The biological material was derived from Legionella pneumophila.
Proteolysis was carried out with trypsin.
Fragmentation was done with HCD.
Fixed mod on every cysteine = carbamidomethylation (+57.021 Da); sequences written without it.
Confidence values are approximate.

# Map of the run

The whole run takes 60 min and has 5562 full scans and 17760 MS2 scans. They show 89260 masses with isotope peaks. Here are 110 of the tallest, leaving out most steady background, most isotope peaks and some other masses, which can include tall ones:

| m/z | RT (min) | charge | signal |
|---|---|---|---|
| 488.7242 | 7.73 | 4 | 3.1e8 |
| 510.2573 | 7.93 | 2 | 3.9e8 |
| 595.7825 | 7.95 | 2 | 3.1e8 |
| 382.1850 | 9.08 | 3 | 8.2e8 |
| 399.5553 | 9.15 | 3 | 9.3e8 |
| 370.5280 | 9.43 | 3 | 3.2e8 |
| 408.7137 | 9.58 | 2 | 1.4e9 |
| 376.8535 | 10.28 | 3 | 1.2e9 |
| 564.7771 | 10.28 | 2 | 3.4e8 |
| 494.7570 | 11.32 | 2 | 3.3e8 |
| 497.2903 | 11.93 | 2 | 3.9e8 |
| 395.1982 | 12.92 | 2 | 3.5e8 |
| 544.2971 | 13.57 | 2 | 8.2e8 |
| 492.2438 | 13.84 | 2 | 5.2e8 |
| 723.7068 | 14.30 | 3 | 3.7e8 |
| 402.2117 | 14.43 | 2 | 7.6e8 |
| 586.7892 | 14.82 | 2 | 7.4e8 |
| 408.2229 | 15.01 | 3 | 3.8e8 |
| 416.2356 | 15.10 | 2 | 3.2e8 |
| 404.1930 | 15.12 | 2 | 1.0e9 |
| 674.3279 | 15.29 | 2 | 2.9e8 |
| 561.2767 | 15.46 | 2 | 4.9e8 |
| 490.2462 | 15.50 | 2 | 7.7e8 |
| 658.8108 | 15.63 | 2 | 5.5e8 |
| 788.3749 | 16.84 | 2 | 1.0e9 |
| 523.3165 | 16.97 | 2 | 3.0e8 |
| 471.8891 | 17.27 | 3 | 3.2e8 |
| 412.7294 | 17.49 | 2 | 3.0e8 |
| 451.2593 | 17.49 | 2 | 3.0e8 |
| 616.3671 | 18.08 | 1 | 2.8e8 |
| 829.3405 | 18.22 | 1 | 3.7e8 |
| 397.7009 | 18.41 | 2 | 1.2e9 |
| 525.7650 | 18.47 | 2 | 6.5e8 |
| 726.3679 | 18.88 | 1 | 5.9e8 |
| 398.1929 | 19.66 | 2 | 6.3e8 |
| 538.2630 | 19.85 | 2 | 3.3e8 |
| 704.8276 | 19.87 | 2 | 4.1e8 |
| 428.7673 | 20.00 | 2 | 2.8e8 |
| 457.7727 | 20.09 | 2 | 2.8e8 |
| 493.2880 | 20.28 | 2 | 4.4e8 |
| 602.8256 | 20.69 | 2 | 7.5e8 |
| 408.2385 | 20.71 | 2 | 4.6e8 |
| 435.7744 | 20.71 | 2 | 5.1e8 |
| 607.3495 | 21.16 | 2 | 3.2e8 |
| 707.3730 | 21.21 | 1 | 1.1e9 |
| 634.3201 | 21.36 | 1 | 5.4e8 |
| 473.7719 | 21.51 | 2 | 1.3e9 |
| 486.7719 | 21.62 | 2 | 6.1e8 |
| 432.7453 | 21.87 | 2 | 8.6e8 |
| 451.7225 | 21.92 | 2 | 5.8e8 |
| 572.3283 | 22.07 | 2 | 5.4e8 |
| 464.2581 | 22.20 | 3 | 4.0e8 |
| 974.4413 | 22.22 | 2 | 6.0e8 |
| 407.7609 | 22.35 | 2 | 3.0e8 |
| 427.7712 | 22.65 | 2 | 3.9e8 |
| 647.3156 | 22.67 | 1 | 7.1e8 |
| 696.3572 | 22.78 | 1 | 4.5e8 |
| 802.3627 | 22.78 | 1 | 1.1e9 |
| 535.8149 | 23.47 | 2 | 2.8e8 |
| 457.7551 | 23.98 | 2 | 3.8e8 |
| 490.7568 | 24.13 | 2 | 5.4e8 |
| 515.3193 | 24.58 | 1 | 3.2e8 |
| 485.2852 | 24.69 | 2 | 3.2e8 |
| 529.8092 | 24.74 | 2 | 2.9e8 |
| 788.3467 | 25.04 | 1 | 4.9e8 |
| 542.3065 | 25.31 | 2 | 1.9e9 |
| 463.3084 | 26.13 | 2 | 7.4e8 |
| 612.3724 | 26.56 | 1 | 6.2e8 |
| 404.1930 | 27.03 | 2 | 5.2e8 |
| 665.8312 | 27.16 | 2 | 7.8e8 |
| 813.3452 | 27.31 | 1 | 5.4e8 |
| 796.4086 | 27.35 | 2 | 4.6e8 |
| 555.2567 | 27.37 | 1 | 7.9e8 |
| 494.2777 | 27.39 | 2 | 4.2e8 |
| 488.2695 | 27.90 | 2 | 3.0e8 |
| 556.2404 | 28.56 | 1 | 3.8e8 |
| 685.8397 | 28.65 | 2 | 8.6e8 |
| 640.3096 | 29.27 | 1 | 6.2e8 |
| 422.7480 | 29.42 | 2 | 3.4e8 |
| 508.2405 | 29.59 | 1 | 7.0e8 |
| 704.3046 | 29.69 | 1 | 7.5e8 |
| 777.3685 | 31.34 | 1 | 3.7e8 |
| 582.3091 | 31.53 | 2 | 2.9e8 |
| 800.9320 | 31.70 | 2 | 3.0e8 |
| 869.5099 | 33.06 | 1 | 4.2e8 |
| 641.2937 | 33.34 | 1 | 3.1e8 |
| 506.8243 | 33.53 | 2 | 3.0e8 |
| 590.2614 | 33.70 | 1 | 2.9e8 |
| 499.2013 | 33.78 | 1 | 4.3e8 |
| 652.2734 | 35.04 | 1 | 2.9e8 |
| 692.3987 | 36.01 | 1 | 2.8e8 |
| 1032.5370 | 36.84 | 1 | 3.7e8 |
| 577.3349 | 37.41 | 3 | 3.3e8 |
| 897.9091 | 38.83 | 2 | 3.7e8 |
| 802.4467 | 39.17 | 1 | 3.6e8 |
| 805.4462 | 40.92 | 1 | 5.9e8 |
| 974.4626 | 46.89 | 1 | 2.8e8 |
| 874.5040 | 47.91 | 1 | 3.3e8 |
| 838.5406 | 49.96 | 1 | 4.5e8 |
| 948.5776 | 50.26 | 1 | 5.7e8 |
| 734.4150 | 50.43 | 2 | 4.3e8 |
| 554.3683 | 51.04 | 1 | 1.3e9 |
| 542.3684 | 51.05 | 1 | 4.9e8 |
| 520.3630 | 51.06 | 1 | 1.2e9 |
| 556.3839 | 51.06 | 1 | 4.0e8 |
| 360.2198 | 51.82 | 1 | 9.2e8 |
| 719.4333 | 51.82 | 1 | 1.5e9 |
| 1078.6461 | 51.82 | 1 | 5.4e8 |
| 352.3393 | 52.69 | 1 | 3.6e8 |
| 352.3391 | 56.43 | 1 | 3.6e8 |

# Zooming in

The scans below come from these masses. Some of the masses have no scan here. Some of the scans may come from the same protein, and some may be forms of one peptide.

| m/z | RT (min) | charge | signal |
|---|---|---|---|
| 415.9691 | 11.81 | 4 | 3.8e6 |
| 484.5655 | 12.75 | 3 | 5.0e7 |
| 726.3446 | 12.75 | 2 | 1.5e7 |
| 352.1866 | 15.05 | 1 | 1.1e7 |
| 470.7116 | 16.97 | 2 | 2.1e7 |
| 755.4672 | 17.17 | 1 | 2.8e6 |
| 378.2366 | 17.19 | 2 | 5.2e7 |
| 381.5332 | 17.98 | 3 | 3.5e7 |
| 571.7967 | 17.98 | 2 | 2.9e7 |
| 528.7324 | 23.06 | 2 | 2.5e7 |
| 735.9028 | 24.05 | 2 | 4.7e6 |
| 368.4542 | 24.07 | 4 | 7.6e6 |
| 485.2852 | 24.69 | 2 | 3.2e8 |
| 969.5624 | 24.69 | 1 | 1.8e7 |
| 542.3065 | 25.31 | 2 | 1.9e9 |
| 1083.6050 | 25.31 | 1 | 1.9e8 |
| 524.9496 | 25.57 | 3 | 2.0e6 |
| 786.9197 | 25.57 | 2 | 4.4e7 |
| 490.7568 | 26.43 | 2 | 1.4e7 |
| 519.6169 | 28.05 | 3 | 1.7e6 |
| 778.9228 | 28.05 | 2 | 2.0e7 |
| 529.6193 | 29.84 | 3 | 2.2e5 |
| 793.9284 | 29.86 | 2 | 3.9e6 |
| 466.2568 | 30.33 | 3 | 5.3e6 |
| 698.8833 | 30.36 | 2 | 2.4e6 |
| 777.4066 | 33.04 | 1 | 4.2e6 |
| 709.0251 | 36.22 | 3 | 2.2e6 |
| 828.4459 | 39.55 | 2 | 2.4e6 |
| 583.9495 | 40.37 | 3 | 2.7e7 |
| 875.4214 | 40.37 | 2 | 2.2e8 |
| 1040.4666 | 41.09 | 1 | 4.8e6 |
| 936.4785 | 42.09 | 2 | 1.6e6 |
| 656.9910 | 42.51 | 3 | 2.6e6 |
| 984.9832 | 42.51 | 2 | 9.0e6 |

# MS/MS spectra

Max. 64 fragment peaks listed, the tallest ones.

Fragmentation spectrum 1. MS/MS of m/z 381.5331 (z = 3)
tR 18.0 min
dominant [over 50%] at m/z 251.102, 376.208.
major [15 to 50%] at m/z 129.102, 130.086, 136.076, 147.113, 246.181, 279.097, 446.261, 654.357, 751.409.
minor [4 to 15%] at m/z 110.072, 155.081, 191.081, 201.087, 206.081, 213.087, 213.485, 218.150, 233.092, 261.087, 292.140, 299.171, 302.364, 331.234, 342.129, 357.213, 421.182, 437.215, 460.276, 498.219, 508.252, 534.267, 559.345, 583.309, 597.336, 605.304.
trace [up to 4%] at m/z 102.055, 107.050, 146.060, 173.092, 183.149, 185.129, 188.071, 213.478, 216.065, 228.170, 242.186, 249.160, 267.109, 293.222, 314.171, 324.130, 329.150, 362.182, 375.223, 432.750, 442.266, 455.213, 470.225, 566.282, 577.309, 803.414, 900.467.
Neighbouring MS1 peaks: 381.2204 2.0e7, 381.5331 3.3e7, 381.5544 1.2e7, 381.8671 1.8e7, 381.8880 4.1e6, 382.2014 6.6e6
Assigned peaks: immonium E = 102.055 | immonium H = 110.072 | y1-H2O = 129.102 | y1-NH3 = 130.086 | immonium Y = 136.076 | y1 = 147.113 | PG internal = 155.081 | LA internal = 185.129 | y2 = 218.150 | a2 = 251.102 | b2-H2O = 261.087 | HE internal = 267.109 | b2 = 279.097 | PGH internal = 292.140 | y5^2 = 299.171 | ELA internal = 314.171 | GHE internal = 324.130 | y3 = 331.234 | y7^2 = 376.208 | PGHE internal = 421.182 | y8^2 = 432.750 | GHEL internal = 437.215 | y4-H2O = 442.266 | y4 = 460.276 | PGHEL internal = 534.267 | y5 = 597.336 | PGHELA internal = 605.304 | y6 = 654.357 | y7 = 751.409
Putative IDs:
1. DYLPGHELAK	very high
From: Protein tyrosine phosphatase (lpg0815, Q5ZXB7)

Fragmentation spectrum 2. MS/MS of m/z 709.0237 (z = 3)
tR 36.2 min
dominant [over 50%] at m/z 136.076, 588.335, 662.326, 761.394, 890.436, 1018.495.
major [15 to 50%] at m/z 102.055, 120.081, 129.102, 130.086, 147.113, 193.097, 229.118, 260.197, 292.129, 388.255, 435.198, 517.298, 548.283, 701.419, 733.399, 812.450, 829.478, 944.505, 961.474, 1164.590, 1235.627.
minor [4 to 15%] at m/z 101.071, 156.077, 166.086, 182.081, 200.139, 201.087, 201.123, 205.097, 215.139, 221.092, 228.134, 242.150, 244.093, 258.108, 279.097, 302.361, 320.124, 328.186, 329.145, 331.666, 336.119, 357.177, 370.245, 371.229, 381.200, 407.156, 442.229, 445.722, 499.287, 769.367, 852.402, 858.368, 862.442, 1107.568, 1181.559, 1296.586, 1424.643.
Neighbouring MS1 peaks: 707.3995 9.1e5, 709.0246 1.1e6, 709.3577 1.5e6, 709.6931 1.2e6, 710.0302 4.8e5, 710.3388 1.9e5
Assigned peaks: immonium Q = 101.071 | immonium E = 102.055 | y1-H2O = 129.102 | y1-NH3 = 130.086 | immonium Y = 136.076 | y1 = 147.113 | GY-CO internal = 193.097 | IN-CO internal = 200.139 | EA internal = 201.087 | VE-CO internal = 201.123 | GY internal = 221.092 | IN internal = 228.134 | VE internal = 229.118 | QL internal = 242.150 | DQ internal = 244.093 | EQ internal = 258.108 | y2 = 260.197 | DY internal = 279.097 | AGY internal = 292.129 | AEQ internal = 329.145 | b5^2 = 331.666 | GYD internal = 336.119 | DQL internal = 357.177 | y3-H2O = 370.245 | y3-NH3 = 371.229 | b6^2 = 381.200 | y3 = 388.255 | YDQ internal = 407.156 | b3 = 435.198 | QLAE internal = 442.229 | b7^2 = 445.722 | y4-H2O = 499.287 | y4 = 517.298 | b4 = 548.283 | y5 = 588.335 | b5 = 662.326 | y6 = 701.419 | a6 = 733.399 | b6 = 761.394 | b13^2 = 769.367 | y7-NH3 = 812.450 | y7 = 829.478 | a7 = 862.442 | b7 = 890.436 | y8 = 944.505 | b8 = 961.474 | b9 = 1018.495 | y9 = 1107.568 | y10 = 1164.590 | b10 = 1181.559 | y11 = 1235.627 | b11 = 1296.586 | b12 = 1424.643
Putative IDs:
1. RDYINVEAGYDQLAEQIK	very high
From: Protein tyrosine phosphatase (lpg0815, Q5ZXB7)

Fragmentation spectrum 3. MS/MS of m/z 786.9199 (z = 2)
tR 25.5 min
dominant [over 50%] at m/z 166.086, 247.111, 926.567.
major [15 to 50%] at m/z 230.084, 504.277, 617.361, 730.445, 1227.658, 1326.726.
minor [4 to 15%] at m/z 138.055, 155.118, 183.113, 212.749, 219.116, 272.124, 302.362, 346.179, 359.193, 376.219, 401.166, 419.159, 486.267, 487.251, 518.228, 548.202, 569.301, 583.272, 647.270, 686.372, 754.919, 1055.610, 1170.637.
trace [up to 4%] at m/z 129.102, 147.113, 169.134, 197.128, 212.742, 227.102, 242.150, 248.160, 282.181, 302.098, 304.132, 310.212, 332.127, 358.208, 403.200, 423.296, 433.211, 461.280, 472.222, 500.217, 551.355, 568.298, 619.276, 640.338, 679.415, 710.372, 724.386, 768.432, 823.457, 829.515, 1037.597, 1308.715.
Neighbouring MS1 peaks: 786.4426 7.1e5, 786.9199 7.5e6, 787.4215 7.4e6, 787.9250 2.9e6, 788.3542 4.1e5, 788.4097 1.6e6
Assigned peaks: y1-H2O = 129.102 | y1 = 147.113 | PV-CO internal = 169.134 | b2-CH4SO = 183.113 | PV internal = 197.128 | a2 = 219.116 | EP internal = 227.102 | IQ internal = 242.150 | b2 = 247.111 | y2 = 248.160 | VGD internal = 272.124 | b3-CH4SO = 282.181 | GDE internal = 302.098 | M(ox)VG internal = 304.132 | PVI internal = 310.212 | b3 = 346.179 | y3-H2O = 358.208 | y3-NH3 = 359.193 | y3 = 376.219 | VGDE internal = 401.166 | b4 = 403.200 | M(ox)VGD internal = 419.159 | PVII internal = 423.296 | y4-H2O = 486.267 | y4-NH3 = 487.251 | b5-H2O = 500.217 | y4 = 504.277 | b5 = 518.228 | PVIIQ internal = 551.355 | b6-CH4SO = 583.272 | y5 = 617.361 | a6 = 619.276 | b6 = 647.270 | PVIIQQ internal = 679.415 | y6 = 730.445 | prec-CH4SO^2 = 754.919 | y7 = 829.515 | y8 = 926.567 | y9-H2O = 1037.597 | y9 = 1055.610 | y10 = 1170.637 | y11 = 1227.658 | y12-H2O = 1308.715 | y12 = 1326.726
Putative IDs:
1. VM(ox)VGDEPVIIQQTK	very high
From: Protein tyrosine phosphatase (lpg0815, Q5ZXB7)

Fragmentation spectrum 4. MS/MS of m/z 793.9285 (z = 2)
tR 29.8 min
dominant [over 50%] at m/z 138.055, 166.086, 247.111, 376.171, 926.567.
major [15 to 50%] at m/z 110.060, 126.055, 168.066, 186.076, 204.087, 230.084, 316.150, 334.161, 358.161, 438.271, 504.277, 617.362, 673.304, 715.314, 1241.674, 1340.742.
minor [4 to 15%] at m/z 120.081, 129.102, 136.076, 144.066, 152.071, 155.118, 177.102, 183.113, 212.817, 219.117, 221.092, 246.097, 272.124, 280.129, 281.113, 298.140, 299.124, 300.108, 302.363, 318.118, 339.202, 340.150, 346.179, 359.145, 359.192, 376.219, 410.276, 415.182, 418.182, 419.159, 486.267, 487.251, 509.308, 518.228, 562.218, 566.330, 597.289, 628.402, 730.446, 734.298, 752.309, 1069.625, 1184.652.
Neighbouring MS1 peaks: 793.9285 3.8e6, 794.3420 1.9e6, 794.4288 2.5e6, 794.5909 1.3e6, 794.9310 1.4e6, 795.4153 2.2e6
Compared with scan 3, the neutral mass is about 14.02 Da heavier. Shared peaks include that scan's b2, b3, b5, y3, y4, y5, y6 and y8. Moved by the same mass: scan 3's y9 to 1069.625, y10 to 1184.652, y11 to 1241.674, y12 to 1340.742.
Assigned peaks: y1-H2O = 129.102 | b2-CH4SO = 183.113 | a2 = 219.117 | b2 = 247.111 | VGD internal = 272.124 | b4-CH4SO = 339.202 | b3 = 346.179 | y3-NH3 = 359.192 | y3 = 376.219 | VGDE(me) internal = 415.182 | M(ox)VGD internal = 419.159 | y4-H2O = 486.267 | y4-NH3 = 487.251 | y4 = 504.277 | b5 = 518.228 | b6-CH4SO = 597.289 | y5 = 617.362 | y6 = 730.446 | y8 = 926.567 | y9 = 1069.625 | y10 = 1184.652 | y11 = 1241.674 | y12 = 1340.742
Putative IDs:
1. VM(ox)VGDE(me)PVIIQQTK	high
From: Protein tyrosine phosphatase (lpg0815, Q5ZXB7)

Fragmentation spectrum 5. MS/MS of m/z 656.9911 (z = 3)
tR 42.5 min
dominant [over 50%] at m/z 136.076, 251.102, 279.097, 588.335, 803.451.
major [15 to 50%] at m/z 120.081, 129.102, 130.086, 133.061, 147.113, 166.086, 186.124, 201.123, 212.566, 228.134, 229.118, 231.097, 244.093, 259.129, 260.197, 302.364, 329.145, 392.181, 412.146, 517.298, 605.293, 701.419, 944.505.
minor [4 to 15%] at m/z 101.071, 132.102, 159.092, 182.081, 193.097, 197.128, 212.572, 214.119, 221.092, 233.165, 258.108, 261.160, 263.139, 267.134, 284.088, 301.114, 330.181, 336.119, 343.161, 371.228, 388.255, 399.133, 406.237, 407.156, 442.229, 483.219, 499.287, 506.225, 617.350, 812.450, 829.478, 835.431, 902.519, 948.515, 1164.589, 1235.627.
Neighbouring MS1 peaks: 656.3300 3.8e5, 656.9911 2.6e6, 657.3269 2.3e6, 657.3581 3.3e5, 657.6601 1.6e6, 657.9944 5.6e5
Relative to scan 2, the neutral mass is about 156.10 Da lighter. Recurring here: scan 2's y3, y4, y5, y6, y7, y8, y10 and y11. Shifted by that mass: that scan's b3 to 279.097 (b2 here), b4 to 392.181 (b3 here), b5 to 506.225 (b4 here), b6 to 605.293 (b5 here).
Assigned peaks: immonium Q = 101.071 | y1-H2O = 129.102 | y1-NH3 = 130.086 | immonium Y = 136.076 | y1 = 147.113 | NV-CO internal = 186.124 | GY-CO internal = 193.097 | VE-CO internal = 201.123 | NV internal = 214.119 | GY internal = 221.092 | IN internal = 228.134 | VE internal = 229.118 | DQ internal = 244.093 | a2 = 251.102 | EQ internal = 258.108 | y2 = 260.197 | b2 = 279.097 | AEQ internal = 329.145 | GYD internal = 336.119 | NVE internal = 343.161 | y3-NH3 = 371.228 | y3 = 388.255 | b3 = 392.181 | y7-H2O^2 = 406.237 | YDQ internal = 407.156 | QLAE internal = 442.229 | y4-H2O = 499.287 | b4 = 506.225 | y4 = 517.298 | y5 = 588.335 | b5 = 605.293 | y6 = 701.419 | y7-NH3 = 812.450 | y7 = 829.478 | y8 = 944.505 | y10 = 1164.589 | y11 = 1235.627
Putative IDs:
1. DYINVEAGYDQLAEQIK	very high
From: Protein tyrosine phosphatase (lpg0815, Q5ZXB7)

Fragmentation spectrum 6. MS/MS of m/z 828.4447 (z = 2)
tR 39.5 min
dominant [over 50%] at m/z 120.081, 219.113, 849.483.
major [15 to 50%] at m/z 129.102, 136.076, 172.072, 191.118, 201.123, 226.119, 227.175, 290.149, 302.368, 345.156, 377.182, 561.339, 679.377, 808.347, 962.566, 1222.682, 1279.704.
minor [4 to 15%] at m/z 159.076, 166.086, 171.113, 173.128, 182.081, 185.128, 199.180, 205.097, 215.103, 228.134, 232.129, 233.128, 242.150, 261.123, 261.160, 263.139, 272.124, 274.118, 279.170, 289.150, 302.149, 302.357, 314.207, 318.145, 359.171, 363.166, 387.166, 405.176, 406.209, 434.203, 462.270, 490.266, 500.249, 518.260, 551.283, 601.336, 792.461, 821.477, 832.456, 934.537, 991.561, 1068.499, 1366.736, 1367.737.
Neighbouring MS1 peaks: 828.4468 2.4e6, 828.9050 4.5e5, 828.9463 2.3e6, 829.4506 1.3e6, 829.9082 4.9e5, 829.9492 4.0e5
Assigned peaks: immonium F = 120.081 | immonium Y = 136.076 | AS internal = 159.076 | IG internal = 171.113 | GN internal = 172.072 | a2 = 191.118 | y2-NH3 = 215.103 | b2 = 219.113 | y2 = 232.129 | PY-CO internal = 233.128 | PY internal = 261.123 | YV internal = 263.139 | y3-NH3 = 272.124 | y3 = 289.150 | b3 = 290.149 | GPY internal = 318.145 | b4-H2O = 359.171 | b4 = 377.182 | SGPY internal = 405.176 | a5 = 406.209 | b5 = 434.203 | GLKY internal = 462.270 | y5 = 551.283 | y6 = 679.377 | y7 = 792.461 | y8-NH3 = 832.456 | y8 = 849.483 | y9 = 962.566 | y11 = 1222.682 | y12 = 1279.704 | y13 = 1366.736 | b13 = 1367.737
Putative IDs:
1. FAASGPYIGLKYVGNV	very high
From: Major outer membrane protein (lpg2961, Q5ZRC1)

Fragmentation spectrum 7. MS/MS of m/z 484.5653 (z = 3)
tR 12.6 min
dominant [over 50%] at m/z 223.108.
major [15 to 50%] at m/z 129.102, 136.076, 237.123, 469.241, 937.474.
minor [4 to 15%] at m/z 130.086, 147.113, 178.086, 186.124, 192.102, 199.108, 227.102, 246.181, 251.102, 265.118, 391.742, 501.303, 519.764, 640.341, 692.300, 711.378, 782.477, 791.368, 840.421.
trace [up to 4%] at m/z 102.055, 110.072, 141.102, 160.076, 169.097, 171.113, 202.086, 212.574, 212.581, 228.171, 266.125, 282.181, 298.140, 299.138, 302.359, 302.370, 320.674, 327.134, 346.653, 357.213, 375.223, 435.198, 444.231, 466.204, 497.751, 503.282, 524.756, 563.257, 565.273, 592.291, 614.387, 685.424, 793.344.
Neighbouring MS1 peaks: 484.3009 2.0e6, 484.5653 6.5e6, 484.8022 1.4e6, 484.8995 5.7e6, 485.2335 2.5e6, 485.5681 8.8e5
Assigned peaks: immonium E = 102.055 | immonium H = 110.072 | y1-H2O = 129.102 | y1-NH3 = 130.086 | immonium Y = 136.076 | y1 = 147.113 | TP-CO internal = 171.113 | TP internal = 199.108 | a2 = 223.108 | PE internal = 227.102 | y2-H2O = 228.171 | YT-CO internal = 237.123 | y2 = 246.181 | b2 = 251.102 | YT internal = 265.118 | HQ internal = 266.125 | PEA internal = 298.140 | YY-CO internal = 299.138 | y5^2 = 320.674 | YY internal = 327.134 | y3-H2O = 357.213 | y3 = 375.223 | PEAH internal = 435.198 | b8-H2O^2 = 466.204 | y8^2 = 469.241 | y4 = 503.282 | y9^2 = 519.764 | PEAHQ internal = 563.257 | y10-H2O^2 = 592.291 | y5 = 640.341 | PEAHQE internal = 692.300 | y6 = 711.378 | y7 = 840.421 | y8 = 937.474
Putative IDs:
1. SYYTPEAHQEVK	very high
From: Protein tyrosine phosphatase (lpg0815, Q5ZXB7)

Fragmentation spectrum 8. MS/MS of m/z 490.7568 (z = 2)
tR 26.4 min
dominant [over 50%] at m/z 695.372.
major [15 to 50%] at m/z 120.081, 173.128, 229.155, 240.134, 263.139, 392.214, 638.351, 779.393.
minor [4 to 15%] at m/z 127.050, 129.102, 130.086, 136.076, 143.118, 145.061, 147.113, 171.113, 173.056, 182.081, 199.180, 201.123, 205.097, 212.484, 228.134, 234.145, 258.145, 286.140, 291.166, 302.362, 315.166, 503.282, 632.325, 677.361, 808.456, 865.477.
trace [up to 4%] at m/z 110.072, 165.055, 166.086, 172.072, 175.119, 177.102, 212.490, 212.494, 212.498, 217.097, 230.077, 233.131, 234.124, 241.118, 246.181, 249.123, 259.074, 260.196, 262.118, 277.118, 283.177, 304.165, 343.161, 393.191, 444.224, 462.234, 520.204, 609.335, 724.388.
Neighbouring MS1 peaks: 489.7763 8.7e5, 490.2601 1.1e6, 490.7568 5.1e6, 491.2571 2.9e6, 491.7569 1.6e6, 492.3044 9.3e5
Assigned peaks: immonium F = 120.081 | y1-H2O = 129.102 | y1-NH3 = 130.086 | GI-CO internal = 143.118 | a2 = 145.061 | y1 = 147.113 | GI internal = 171.113 | b2 = 173.056 | VT-CO internal = 173.128 | GF-CO internal = 177.102 | VT internal = 201.123 | GF internal = 205.097 | GIG internal = 228.134 | y2 = 234.145 | a3 = 258.145 | b3 = 286.140 | y3 = 291.166 | GFV internal = 304.165 | a4 = 315.166 | b4 = 343.161 | y4 = 392.214 | y6 = 638.351 | y7-H2O = 677.361 | y7 = 695.372 | y8 = 808.456 | y9 = 865.477
Putative IDs:
1. DGIGFVTGSK	very high
From: Major outer membrane protein (lpg2961, Q5ZRC1)

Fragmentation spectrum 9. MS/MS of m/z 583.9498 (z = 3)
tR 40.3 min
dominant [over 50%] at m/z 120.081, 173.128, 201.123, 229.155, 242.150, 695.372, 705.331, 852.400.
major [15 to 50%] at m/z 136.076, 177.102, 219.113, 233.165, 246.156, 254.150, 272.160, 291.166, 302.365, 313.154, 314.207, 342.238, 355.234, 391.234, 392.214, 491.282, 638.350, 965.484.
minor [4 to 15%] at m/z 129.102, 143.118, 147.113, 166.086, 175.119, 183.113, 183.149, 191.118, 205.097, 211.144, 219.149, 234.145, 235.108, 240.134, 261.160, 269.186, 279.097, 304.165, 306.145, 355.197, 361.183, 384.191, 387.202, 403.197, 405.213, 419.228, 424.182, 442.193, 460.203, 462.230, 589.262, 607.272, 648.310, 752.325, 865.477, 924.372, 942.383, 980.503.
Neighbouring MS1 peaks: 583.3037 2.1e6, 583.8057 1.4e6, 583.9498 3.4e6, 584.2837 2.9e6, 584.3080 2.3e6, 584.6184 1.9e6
Against scan 8, the neutral mass is about 769.33 Da heavier. Recurring here: scan 8's y1, y2, y3, y4, y6, y7 and y9. Shifted by that mass: that scan's b2 to 942.383 (b9 here).
Assigned peaks: immonium F = 120.081 | a2 = 129.102 | immonium Y = 136.076 | y1 = 147.113 | y2 = 234.145 | b3-H2O = 240.134 | y3 = 291.166 | GFV internal = 304.165 | y4 = 392.214 | GFVT internal = 405.213 | b5-H2O = 442.193 | b5 = 460.203 | y5 = 491.282 | b6-H2O = 589.262 | b6 = 607.272 | y6 = 638.350 | y7 = 695.372 | b7-H2O = 752.325 | y9 = 865.477 | b9-H2O = 924.372 | b9 = 942.383 | y10 = 980.503
Putative IDs:
1. VGTSDFYDGIGFVTGSK	very high
From: Major outer membrane protein (lpg2961, Q5ZRC1)

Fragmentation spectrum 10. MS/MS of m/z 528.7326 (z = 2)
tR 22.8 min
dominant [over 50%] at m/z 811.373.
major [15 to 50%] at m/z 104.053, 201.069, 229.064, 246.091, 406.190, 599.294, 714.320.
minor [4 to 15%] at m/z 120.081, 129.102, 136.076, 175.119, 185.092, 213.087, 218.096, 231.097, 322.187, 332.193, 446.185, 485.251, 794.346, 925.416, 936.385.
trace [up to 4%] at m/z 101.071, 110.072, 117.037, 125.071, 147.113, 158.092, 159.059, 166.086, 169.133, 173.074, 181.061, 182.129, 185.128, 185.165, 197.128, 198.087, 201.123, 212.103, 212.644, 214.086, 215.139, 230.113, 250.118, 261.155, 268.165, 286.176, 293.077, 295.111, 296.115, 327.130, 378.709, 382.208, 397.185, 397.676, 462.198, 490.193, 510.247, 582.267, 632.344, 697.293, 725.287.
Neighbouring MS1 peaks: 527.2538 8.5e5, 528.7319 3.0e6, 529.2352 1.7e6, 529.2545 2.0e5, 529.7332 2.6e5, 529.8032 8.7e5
Assigned peaks: immonium M = 104.053 | immonium F = 120.081 | immonium Y = 136.076 | y1-NH3 = 158.092 | y1 = 175.119 | PD-CO internal = 185.092 | NP internal = 212.103 | PD internal = 213.087 | a2 = 218.096 | b2-NH3 = 229.064 | b2 = 246.091 | y2 = 322.187 | NPD internal = 327.130 | y6-H2O^2 = 397.185 | y6-NH3^2 = 397.676 | y6^2 = 406.190 | y3 = 485.251 | PDNY internal = 490.193 | y4-NH3 = 582.267 | y4 = 599.294 | y5-NH3 = 697.293 | y5 = 714.320 | y6-NH3 = 794.346 | y6 = 811.373 | y7 = 925.416
Putative IDs:
1. MNPDNYFR	very high
From: Protein tyrosine phosphatase (lpg0815, Q5ZXB7)

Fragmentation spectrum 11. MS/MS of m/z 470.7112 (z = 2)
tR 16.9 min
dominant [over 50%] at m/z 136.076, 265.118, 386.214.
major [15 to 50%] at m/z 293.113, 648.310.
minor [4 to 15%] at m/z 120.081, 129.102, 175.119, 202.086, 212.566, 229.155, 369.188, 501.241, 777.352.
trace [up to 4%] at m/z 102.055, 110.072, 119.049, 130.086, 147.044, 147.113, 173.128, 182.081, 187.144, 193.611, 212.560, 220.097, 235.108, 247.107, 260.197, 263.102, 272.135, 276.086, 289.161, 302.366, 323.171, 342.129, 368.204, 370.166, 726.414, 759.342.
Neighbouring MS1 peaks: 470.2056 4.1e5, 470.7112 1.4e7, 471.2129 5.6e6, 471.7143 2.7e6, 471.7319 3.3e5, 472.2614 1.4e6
Assigned peaks: immonium E = 102.055 | immonium F = 120.081 | immonium Y = 136.076 | y1 = 175.119 | FD-CO internal = 235.108 | FD internal = 263.102 | a2 = 265.118 | y2-NH3 = 272.135 | y2 = 289.161 | b2 = 293.113 | y3-H2O = 368.204 | y3-NH3 = 369.188 | y3 = 386.214 | y4 = 501.241 | y5 = 648.310 | y6-H2O = 759.342 | y6 = 777.352
Putative IDs:
1. YEFDPNR	very high
From: Protein tyrosine phosphatase (lpg0815, Q5ZXB7)

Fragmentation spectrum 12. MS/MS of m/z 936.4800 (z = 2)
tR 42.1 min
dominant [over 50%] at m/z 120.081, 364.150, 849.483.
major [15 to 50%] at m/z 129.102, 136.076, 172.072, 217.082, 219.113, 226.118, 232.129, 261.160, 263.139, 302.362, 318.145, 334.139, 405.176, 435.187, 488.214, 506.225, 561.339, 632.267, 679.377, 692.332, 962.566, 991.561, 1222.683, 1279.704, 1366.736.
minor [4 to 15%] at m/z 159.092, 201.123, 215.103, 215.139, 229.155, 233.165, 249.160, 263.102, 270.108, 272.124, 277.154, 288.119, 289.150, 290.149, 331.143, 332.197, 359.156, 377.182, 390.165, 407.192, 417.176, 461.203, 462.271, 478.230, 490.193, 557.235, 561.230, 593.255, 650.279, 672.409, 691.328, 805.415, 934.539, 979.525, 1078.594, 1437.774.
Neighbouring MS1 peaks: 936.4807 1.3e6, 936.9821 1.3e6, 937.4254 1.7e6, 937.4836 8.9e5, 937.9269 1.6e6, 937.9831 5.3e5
Against scan 6, this peptide measures about 216.07 Da heavier. The peaks in common include scan 6's y2, y3, y6, y8, y9, y11, y12 and y13. Shifted by that mass: scan 6's b2 to 435.187 (b4 here), b3 to 506.225 (b5 here), b4 to 593.255 (b6 here), b5 to 650.279 (b7 here).
Assigned peaks: immonium F = 120.081 | immonium Y = 136.076 | GN internal = 172.072 | y2-NH3 = 215.103 | b2 = 217.082 | FA internal = 219.113 | y2 = 232.129 | YI-CO internal = 249.160 | DF internal = 263.102 | YV internal = 263.139 | y3-NH3 = 272.124 | YI internal = 277.154 | y3 = 289.150 | FAA internal = 290.149 | GPY internal = 318.145 | DFA internal = 334.139 | b3 = 364.150 | FAAS internal = 377.182 | DFAA internal = 405.176 | a4 = 407.192 | b4-H2O = 417.176 | b4 = 435.187 | GLKY internal = 462.271 | a5 = 478.230 | b5-H2O = 488.214 | b5 = 506.225 | b6 = 593.255 | b7-H2O = 632.267 | b7 = 650.279 | PYIGLK internal = 672.409 | y6 = 679.377 | y8 = 849.483 | y9 = 962.566 | y11 = 1222.683 | y12 = 1279.704 | y13 = 1366.736 | y14 = 1437.774
Putative IDs:
1. TDFAASGPYIGLKYVGNV	very high
From: Major outer membrane protein (lpg2961, Q5ZRC1)

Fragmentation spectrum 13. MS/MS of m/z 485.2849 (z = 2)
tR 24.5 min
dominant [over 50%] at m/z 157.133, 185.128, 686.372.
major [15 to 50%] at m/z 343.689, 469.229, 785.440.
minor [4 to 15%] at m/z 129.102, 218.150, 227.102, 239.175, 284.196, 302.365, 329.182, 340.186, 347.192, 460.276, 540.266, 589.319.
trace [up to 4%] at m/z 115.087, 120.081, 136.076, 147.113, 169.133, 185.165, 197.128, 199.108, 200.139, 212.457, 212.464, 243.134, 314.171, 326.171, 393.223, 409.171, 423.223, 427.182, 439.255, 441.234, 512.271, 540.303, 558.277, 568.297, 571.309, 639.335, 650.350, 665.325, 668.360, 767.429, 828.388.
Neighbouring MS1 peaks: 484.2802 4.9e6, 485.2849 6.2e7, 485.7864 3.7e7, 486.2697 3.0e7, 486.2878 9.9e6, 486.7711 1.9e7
Assigned peaks: y1-H2O = 129.102 | y1 = 147.113 | a2 = 157.133 | VP-CO internal = 169.133 | b2 = 185.128 | VP internal = 197.128 | PE-CO internal = 199.108 | y2-H2O = 200.139 | y2 = 218.150 | PE internal = 227.102 | EL internal = 243.134 | b3 = 284.196 | LEA internal = 314.171 | VPE internal = 326.171 | y3-H2O = 329.182 | PEL internal = 340.186 | y6^2 = 343.689 | y3 = 347.192 | y7^2 = 393.223 | IVPE internal = 439.255 | y4 = 460.276 | PELE internal = 469.229 | PELEA internal = 540.266 | y5-H2O = 571.309 | y5 = 589.319 | y6-H2O = 668.360 | y6 = 686.372 | y7-H2O = 767.429 | y7 = 785.440
Putative IDs:
1. AIVPELEAK	very high
From: Major outer membrane protein (lpg2961, Q5ZRC1)

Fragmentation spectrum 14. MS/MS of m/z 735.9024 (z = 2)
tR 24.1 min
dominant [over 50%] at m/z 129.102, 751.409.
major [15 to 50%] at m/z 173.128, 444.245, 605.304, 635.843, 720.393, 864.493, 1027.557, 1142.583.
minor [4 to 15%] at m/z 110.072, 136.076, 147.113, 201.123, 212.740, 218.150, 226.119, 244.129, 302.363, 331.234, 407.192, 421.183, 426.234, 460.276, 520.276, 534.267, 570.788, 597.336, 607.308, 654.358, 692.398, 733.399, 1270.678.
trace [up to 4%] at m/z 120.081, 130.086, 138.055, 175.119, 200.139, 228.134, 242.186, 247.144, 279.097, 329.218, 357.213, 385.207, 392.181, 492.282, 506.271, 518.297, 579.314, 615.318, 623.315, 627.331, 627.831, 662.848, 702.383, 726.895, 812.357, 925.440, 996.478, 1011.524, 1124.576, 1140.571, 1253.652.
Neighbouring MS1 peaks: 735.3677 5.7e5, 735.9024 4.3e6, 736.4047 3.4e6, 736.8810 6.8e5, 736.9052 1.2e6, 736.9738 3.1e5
Against scan 1, the neutral mass is about 328.21 Da heavier. Shared peaks include scan 1's y1, y2, y3, y4, y5, y6 and y7. Moved by the same mass: scan 1's b2 to 607.308 (b5 here).
Assigned peaks: immonium H = 110.072 | y1-H2O = 129.102 | y1-NH3 = 130.086 | immonium Y = 136.076 | y1 = 147.113 | a2 = 173.128 | y2-H2O = 200.139 | b2 = 201.123 | y2 = 218.150 | LK internal = 242.186 | KD internal = 244.129 | DY internal = 279.097 | b3 = 329.218 | y3 = 331.234 | LKD internal = 357.213 | DYL internal = 392.181 | KDY internal = 407.192 | PGHE internal = 421.183 | b4-H2O = 426.234 | b4 = 444.245 | y4 = 460.276 | b9^2 = 506.271 | LKDY internal = 520.276 | PGHEL internal = 534.267 | b10^2 = 570.788 | a5 = 579.314 | y5 = 597.336 | PGHELA internal = 605.304 | b5 = 607.308 | b11^2 = 627.331 | b11^2 13C = 627.831 | y11^2 = 635.843 | y6 = 654.358 | b12^2 = 662.848 | a6 = 692.398 | b6-H2O = 702.383 | b6 = 720.393 | prec-H2O^2 = 726.895 | y7-H2O = 733.399 | y7 = 751.409 | y8 = 864.493 | b9 = 1011.524 | y9 = 1027.557 | y10-H2O = 1124.576 | b10 = 1140.571 | y10 = 1142.583 | b11 = 1253.652 | y11 = 1270.678
Putative IDs:
1. SLKDYLPGHELAK	very high
From: Protein tyrosine phosphatase (lpg0815, Q5ZXB7)

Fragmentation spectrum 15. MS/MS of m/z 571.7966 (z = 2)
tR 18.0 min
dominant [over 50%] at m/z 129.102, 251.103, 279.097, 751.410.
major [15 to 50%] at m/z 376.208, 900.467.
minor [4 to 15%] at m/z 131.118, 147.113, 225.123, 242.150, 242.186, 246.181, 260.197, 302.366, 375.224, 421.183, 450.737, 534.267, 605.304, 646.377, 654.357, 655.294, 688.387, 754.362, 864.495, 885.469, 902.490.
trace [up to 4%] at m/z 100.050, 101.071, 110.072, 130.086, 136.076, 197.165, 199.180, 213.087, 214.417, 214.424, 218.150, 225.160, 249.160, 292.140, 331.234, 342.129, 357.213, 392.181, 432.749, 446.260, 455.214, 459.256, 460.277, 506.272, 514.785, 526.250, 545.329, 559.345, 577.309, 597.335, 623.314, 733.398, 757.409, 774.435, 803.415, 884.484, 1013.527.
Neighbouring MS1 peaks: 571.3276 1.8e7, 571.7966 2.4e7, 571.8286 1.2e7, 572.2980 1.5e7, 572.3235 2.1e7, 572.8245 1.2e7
Same neutral mass as scan 1, at another charge and at about the same time. Recurring here: that scan's y2, y3, y4, y5, y6, y7, y7^2 and y8^2.
Assigned peaks: immonium H = 110.072 | y1-H2O = 129.102 | y1-NH3 = 130.086 | immonium Y = 136.076 | y1 = 147.113 | y2 = 218.150 | a2 = 251.103 | b2 = 279.097 | PGH internal = 292.140 | y3 = 331.234 | y7^2 = 376.208 | b3 = 392.181 | PGHE internal = 421.183 | y8^2 = 432.749 | y4 = 460.277 | PGHEL internal = 534.267 | y5 = 597.335 | PGHELA internal = 605.304 | y6 = 654.357 | y7-H2O = 733.398 | y7 = 751.410 | y8 = 864.495
Putative IDs:
1. DYLPGHELAK	very high
From: Protein tyrosine phosphatase (lpg0815, Q5ZXB7)

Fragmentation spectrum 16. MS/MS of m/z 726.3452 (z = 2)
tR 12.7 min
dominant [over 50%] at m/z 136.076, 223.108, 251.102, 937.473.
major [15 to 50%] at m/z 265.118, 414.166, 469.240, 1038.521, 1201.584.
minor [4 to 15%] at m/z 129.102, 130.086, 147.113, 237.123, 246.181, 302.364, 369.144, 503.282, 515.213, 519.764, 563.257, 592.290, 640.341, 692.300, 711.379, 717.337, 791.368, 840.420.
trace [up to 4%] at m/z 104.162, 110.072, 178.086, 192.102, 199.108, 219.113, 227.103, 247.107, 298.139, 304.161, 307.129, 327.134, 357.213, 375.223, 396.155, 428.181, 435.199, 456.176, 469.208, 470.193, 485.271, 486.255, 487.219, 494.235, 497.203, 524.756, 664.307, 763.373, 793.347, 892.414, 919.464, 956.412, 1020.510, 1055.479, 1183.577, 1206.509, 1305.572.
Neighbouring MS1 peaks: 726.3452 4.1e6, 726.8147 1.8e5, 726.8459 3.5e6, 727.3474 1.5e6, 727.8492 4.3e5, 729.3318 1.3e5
Same neutral mass as scan 7, in a different charge state and at about the same time. Recurring here: that scan's y3, y4, y5, y6, y7, y8, y8^2 and y9^2.
Assigned peaks: immonium H = 110.072 | y1-H2O = 129.102 | y1-NH3 = 130.086 | immonium Y = 136.076 | y1 = 147.113 | TP internal = 199.108 | a2 = 223.108 | PE internal = 227.103 | YT-CO internal = 237.123 | y2 = 246.181 | YT-H2O internal = 247.107 | b2 = 251.102 | YT internal = 265.118 | PEA internal = 298.139 | YY internal = 327.134 | y3-H2O = 357.213 | y3 = 375.223 | b3-H2O = 396.155 | b3 = 414.166 | YYT internal = 428.181 | PEAH internal = 435.199 | y8^2 = 469.240 | y4-H2O = 485.271 | y4-NH3 = 486.255 | a4 = 487.219 | HQEV internal = 494.235 | b4-H2O = 497.203 | y4 = 503.282 | b4 = 515.213 | y9^2 = 519.764 | PEAHQ internal = 563.257 | y10-H2O^2 = 592.290 | y5 = 640.341 | PEAHQE internal = 692.300 | y6 = 711.379 | prec-H2O^2 = 717.337 | y7 = 840.420 | y8-H2O = 919.464 | y8 = 937.473 | y9-H2O = 1020.510 | y9 = 1038.521 | y10-H2O = 1183.577 | y10 = 1201.584 | b10 = 1206.509 | b11 = 1305.572
Putative IDs:
1. SYYTPEAHQEVK	very high
From: Protein tyrosine phosphatase (lpg0815, Q5ZXB7)

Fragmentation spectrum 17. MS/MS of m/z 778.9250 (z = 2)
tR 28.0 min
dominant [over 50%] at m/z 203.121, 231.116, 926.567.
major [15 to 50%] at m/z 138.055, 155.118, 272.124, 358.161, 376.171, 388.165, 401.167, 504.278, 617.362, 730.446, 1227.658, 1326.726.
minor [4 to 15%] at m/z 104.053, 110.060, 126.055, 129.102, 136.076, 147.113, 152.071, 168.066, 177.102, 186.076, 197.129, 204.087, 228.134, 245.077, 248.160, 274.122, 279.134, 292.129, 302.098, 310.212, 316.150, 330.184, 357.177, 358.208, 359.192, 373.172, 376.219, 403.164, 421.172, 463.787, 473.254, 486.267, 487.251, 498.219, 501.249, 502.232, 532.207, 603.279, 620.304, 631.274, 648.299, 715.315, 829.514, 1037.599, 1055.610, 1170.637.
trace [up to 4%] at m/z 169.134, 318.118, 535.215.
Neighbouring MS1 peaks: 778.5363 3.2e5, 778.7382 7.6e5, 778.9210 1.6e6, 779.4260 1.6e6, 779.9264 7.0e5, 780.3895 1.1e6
Compared with scan 3, this peptide measures about 15.99 Da lighter. Recurring here: scan 3's y5, y6, y7, y8, y9, y10, y11 and y12. Shifted by that mass: scan 3's b2 to 231.116, b3 to 330.184, b5 to 502.232, b6 to 631.274.
Assigned peaks: immonium M = 104.053 | y1-H2O = 129.102 | y1 = 147.113 | PV-CO internal = 169.134 | PV internal = 197.129 | a2 = 203.121 | b2 = 231.116 | DE internal = 245.077 | y2 = 248.160 | VGD internal = 272.124 | GDE internal = 302.098 | PVI internal = 310.212 | b3 = 330.184 | y3-H2O = 358.208 | y3-NH3 = 359.192 | y3 = 376.219 | VGDE internal = 401.167 | MVGD internal = 403.164 | y8^2 = 463.787 | y4-H2O = 486.267 | y4-NH3 = 487.251 | b5 = 502.232 | y4 = 504.278 | a6 = 603.279 | y5 = 617.362 | b6 = 631.274 | y6 = 730.446 | y7 = 829.514 | y8 = 926.567 | y9-H2O = 1037.599 | y9 = 1055.610 | y10 = 1170.637 | y11 = 1227.658 | y12 = 1326.726
Putative IDs:
1. VMVGDEPVIIQQTK	very high
From: Protein tyrosine phosphatase (lpg0815, Q5ZXB7)

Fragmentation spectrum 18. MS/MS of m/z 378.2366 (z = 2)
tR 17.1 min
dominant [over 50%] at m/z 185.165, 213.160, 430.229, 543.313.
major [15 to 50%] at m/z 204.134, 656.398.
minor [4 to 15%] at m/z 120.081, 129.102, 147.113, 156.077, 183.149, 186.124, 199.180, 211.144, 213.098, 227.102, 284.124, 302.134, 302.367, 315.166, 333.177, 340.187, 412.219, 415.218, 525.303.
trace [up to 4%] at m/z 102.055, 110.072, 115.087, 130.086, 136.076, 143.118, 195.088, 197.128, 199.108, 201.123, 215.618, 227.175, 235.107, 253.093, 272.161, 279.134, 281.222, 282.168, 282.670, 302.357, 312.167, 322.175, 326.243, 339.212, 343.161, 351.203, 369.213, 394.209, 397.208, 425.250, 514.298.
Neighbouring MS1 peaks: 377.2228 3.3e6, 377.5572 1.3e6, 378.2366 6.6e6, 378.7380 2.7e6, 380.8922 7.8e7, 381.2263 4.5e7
Assigned peaks: immonium E = 102.055 | y1-H2O = 129.102 | y1-NH3 = 130.086 | y1 = 147.113 | LP-CO internal = 183.149 | a2 = 185.165 | y2-H2O = 186.124 | PE-CO internal = 199.108 | LL-CO internal = 199.180 | y2 = 204.134 | LP internal = 211.144 | b2 = 213.160 | y4^2 = 215.618 | PE internal = 227.102 | LL internal = 227.175 | y5^2 = 272.161 | PEG internal = 284.124 | y3-H2O = 315.166 | LPE-H2O internal = 322.175 | b3 = 326.243 | y3 = 333.177 | LPE internal = 340.187 | LPEG internal = 397.208 | y4-H2O = 412.219 | y4 = 430.229 | y5-H2O = 525.303 | y5 = 543.313 | y6 = 656.398
Putative IDs:
1. VLLPEGK	very high
From: Protein tyrosine phosphatase (lpg0815, Q5ZXB7)

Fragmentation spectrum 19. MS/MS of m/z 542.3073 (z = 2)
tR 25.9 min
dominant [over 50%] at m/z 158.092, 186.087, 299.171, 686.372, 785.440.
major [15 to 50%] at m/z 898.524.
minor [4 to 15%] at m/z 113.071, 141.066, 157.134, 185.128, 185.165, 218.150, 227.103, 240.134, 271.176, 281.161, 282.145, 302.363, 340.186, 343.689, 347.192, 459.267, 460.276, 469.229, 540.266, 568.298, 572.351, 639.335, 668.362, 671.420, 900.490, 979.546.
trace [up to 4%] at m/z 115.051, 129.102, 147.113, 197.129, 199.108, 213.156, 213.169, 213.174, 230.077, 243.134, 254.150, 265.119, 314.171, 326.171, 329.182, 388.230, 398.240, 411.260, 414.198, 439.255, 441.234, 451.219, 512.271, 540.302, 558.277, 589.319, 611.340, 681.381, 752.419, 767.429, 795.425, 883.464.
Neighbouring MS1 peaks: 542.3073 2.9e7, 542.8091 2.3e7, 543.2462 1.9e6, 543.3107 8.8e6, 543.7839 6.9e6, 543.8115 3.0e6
Relative to scan 13, this peptide measures about 114.04 Da heavier. The peaks in common include that scan's y1, y2, y3, y4, y5, y6, y6^2 and y7. Shifted by that mass: scan 13's b2 to 299.171 (b3 here), b3 to 398.240 (b4 here).
Assigned peaks: y1-H2O = 129.102 | y1 = 147.113 | AI-CO internal = 157.134 | a2 = 158.092 | AI internal = 185.128 | b2 = 186.087 | VP internal = 197.129 | PE-CO internal = 199.108 | y2 = 218.150 | PE internal = 227.103 | EL internal = 243.134 | a3 = 271.176 | b3-H2O = 281.161 | b3-NH3 = 282.145 | b3 = 299.171 | LEA internal = 314.171 | VPE internal = 326.171 | y3-H2O = 329.182 | PEL internal = 340.186 | y6^2 = 343.689 | y3 = 347.192 | b4 = 398.240 | IVPE internal = 439.255 | y4 = 460.276 | PELE internal = 469.229 | PELEA internal = 540.266 | y5 = 589.319 | y6-H2O = 668.362 | y6 = 686.372 | y7-H2O = 767.429 | y7 = 785.440 | y8 = 898.524
Putative IDs:
1. NAIVPELEAK	very high
From: Major outer membrane protein (lpg2961, Q5ZRC1)

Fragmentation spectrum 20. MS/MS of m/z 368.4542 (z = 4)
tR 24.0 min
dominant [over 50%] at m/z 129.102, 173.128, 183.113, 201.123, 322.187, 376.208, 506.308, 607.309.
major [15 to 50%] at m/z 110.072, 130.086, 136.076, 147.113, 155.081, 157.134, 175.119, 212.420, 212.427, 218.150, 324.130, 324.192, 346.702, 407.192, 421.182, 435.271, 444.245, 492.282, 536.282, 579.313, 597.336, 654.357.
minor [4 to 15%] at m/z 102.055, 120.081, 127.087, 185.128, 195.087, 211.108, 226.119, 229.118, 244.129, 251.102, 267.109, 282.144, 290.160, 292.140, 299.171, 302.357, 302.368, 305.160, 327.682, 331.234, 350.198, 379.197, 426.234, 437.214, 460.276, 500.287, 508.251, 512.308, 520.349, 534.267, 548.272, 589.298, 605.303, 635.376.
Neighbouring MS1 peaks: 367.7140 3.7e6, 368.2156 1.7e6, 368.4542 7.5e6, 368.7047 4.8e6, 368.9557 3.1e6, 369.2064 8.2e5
The same neutral mass as scan 14, in a different charge state and at about the same time. Recurring here: scan 14's b4, b5, y1, y2, y3, y4, y5 and y6.
Assigned peaks: immonium E = 102.055 | immonium H = 110.072 | PG-CO internal = 127.087 | y1-H2O = 129.102 | y1-NH3 = 130.086 | immonium Y = 136.076 | y1 = 147.113 | PG internal = 155.081 | LA-CO internal = 157.134 | a2 = 173.128 | b2-H2O = 183.113 | LA internal = 185.128 | GH internal = 195.087 | b2 = 201.123 | y2 = 218.150 | KD internal = 244.129 | HE internal = 267.109 | PGH internal = 292.140 | y5^2 = 299.171 | GHE internal = 324.130 | y6^2 = 327.682 | y3 = 331.234 | y7^2 = 376.208 | KDY internal = 407.192 | PGHE internal = 421.182 | b4-H2O = 426.234 | GHEL internal = 437.214 | b4 = 444.245 | y4 = 460.276 | PGHEL internal = 534.267 | a5 = 579.313 | b5-H2O = 589.298 | y5 = 597.336 | PGHELA internal = 605.303 | b5 = 607.309 | y6 = 654.357
Putative IDs:
1. SLKDYLPGHELAK	very high
From: Protein tyrosine phosphatase (lpg0815, Q5ZXB7)

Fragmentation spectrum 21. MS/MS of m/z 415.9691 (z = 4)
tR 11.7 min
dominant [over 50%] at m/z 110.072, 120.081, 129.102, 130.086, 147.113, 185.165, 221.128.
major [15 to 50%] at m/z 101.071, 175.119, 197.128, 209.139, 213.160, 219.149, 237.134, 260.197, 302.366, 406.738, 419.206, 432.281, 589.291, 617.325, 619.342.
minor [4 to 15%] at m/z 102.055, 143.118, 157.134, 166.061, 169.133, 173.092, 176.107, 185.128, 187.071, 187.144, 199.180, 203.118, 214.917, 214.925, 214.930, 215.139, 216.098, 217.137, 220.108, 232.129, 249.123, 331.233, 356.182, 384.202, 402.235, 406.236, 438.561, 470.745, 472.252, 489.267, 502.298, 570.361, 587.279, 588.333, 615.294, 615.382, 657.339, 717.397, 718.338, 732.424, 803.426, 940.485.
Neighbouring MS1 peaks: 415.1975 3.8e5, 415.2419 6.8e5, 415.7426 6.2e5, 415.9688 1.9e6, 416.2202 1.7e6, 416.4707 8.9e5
Assigned peaks: immonium Q = 101.071 | immonium E = 102.055 | immonium H = 110.072 | immonium F = 120.081 | y1-H2O = 129.102 | y1-NH3 = 130.086 | y1 = 147.113 | a2 = 221.128 | b2 = 249.123 | y2 = 260.197 | y3 = 331.233 | FVH internal = 384.202 | y4 = 432.281 | y11^3 = 438.561 | y8^2 = 470.745 | b10^2 = 615.294 | y11^2 = 657.339 | y7 = 803.426 | y8 = 940.485
Putative IDs:
1. TFVHVHHNEQTALK	very high
From: Protein tyrosine phosphatase (lpg0815, Q5ZXB7)

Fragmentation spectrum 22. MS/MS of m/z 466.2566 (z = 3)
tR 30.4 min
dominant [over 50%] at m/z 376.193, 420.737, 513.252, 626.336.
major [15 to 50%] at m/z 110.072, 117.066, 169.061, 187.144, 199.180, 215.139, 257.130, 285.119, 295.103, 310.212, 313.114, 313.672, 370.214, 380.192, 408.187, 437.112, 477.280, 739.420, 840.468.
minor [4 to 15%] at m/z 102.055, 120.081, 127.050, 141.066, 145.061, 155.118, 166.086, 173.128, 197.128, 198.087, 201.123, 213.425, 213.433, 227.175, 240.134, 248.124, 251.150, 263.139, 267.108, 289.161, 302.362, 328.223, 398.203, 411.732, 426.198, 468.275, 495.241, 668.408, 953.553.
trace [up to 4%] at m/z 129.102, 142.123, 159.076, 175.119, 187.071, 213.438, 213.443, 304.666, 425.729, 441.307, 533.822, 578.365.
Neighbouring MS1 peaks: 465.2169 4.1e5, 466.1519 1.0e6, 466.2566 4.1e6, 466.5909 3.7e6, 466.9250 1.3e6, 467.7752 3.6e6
Assigned peaks: a1 = 102.055 | immonium H = 110.072 | GS-CO internal = 117.066 | GS-H2O internal = 127.050 | GS internal = 145.061 | a2 = 159.076 | b2-H2O = 169.061 | SL-CO internal = 173.128 | y1 = 175.119 | b2 = 187.071 | IT-CO internal = 187.144 | IT-H2O internal = 197.128 | LI-CO internal = 199.180 | SL internal = 201.123 | IT internal = 215.139 | LI internal = 227.175 | y5-H2O^2 = 248.124 | IH internal = 251.150 | y5^2 = 257.130 | y3 = 289.161 | y6-H2O^2 = 304.666 | LIT-H2O internal = 310.212 | b4-H2O = 313.114 | y6^2 = 313.672 | LIT internal = 328.223 | y7^2 = 370.214 | y4 = 376.193 | y8-H2O^2 = 411.732 | y8^2 = 420.737 | b5-H2O = 426.198 | LITL internal = 441.307 | y9-H2O^2 = 468.275 | y9^2 = 477.280 | y5-H2O = 495.241 | y5 = 513.252 | y10^2 = 533.822 | y6 = 626.336 | y7 = 739.420 | y8 = 840.468 | y9 = 953.553
Putative IDs:
1. EGGSLITLIHSGGR	very high
From: Protein tyrosine phosphatase (lpg0815, Q5ZXB7)

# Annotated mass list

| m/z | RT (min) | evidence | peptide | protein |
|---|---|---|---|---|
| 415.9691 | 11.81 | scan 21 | TFVHVHHNEQTALK | Protein tyrosine phosphatase (Q5ZXB7) |
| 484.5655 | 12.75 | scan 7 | SYYTPEAHQEVK | Protein tyrosine phosphatase (Q5ZXB7) |
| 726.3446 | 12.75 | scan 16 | SYYTPEAHQEVK | Protein tyrosine phosphatase (Q5ZXB7) |
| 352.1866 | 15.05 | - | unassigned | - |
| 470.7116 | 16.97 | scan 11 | YEFDPNR | Protein tyrosine phosphatase (Q5ZXB7) |
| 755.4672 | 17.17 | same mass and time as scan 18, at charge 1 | VLLPEGK | Protein tyrosine phosphatase (Q5ZXB7) |
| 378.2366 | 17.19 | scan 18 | VLLPEGK | Protein tyrosine phosphatase (Q5ZXB7) |
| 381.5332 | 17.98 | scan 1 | DYLPGHELAK | Protein tyrosine phosphatase (Q5ZXB7) |
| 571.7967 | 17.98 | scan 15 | DYLPGHELAK | Protein tyrosine phosphatase (Q5ZXB7) |
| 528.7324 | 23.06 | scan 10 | MNPDNYFR | Protein tyrosine phosphatase (Q5ZXB7) |
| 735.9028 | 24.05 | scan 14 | SLKDYLPGHELAK | Protein tyrosine phosphatase (Q5ZXB7) |
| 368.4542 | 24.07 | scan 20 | SLKDYLPGHELAK | Protein tyrosine phosphatase (Q5ZXB7) |
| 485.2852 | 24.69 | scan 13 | AIVPELEAK | Major outer membrane protein (Q5ZRC1) |
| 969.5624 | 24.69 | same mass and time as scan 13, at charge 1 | AIVPELEAK | Major outer membrane protein (Q5ZRC1) |
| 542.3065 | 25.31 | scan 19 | NAIVPELEAK | Major outer membrane protein (Q5ZRC1) |
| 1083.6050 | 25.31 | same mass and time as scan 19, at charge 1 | NAIVPELEAK | Major outer membrane protein (Q5ZRC1) |
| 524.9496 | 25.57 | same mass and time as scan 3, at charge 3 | VM(ox)VGDEPVIIQQTK | Protein tyrosine phosphatase (Q5ZXB7) |
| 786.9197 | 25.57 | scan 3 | VM(ox)VGDEPVIIQQTK | Protein tyrosine phosphatase (Q5ZXB7) |
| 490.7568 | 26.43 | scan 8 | DGIGFVTGSK | Major outer membrane protein (Q5ZRC1) |
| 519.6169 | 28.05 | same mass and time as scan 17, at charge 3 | VMVGDEPVIIQQTK | Protein tyrosine phosphatase (Q5ZXB7) |
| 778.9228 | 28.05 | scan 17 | VMVGDEPVIIQQTK | Protein tyrosine phosphatase (Q5ZXB7) |
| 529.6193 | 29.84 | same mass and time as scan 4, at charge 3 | VM(ox)VGDE(me)PVIIQQTK | Protein tyrosine phosphatase (Q5ZXB7) |
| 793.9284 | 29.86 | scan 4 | VM(ox)VGDE(me)PVIIQQTK | Protein tyrosine phosphatase (Q5ZXB7) |
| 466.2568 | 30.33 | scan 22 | EGGSLITLIHSGGR | Protein tyrosine phosphatase (Q5ZXB7) |
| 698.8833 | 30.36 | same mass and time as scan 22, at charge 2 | EGGSLITLIHSGGR | Protein tyrosine phosphatase (Q5ZXB7) |
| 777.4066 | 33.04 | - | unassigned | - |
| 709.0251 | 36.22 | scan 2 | RDYINVEAGYDQLAEQIK | Protein tyrosine phosphatase (Q5ZXB7) |
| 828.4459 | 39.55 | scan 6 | FAASGPYIGLKYVGNV | Major outer membrane protein (Q5ZRC1) |
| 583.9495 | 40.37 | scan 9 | VGTSDFYDGIGFVTGSK | Major outer membrane protein (Q5ZRC1) |
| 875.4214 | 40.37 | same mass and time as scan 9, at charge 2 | VGTSDFYDGIGFVTGSK | Major outer membrane protein (Q5ZRC1) |
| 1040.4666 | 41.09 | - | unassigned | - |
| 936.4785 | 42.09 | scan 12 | TDFAASGPYIGLKYVGNV | Major outer membrane protein (Q5ZRC1) |
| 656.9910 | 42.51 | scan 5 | DYINVEAGYDQLAEQIK | Protein tyrosine phosphatase (Q5ZXB7) |
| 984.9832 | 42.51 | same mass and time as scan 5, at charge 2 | DYINVEAGYDQLAEQIK | Protein tyrosine phosphatase (Q5ZXB7) |

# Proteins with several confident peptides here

- Scans 1, 2, 3, 4, 5, 7, 10, 11, 14, 15, 16, 17, 18, 20, 21 and 22: 11 peptides of Protein tyrosine phosphatase (lpg0815, Q5ZXB7). These scans cover residues 22-35, 40-53, 62-75, 86-92, 107-118, 126-132, 143-155, 162-169 and 210-227 of its 232 residues.
- Scans 6, 8, 9, 12, 13 and 19: 6 peptides of Major outer membrane protein (lpg2961, Q5ZRC1). These scans cover residues 206-232 and 271-288 of its 288 residues.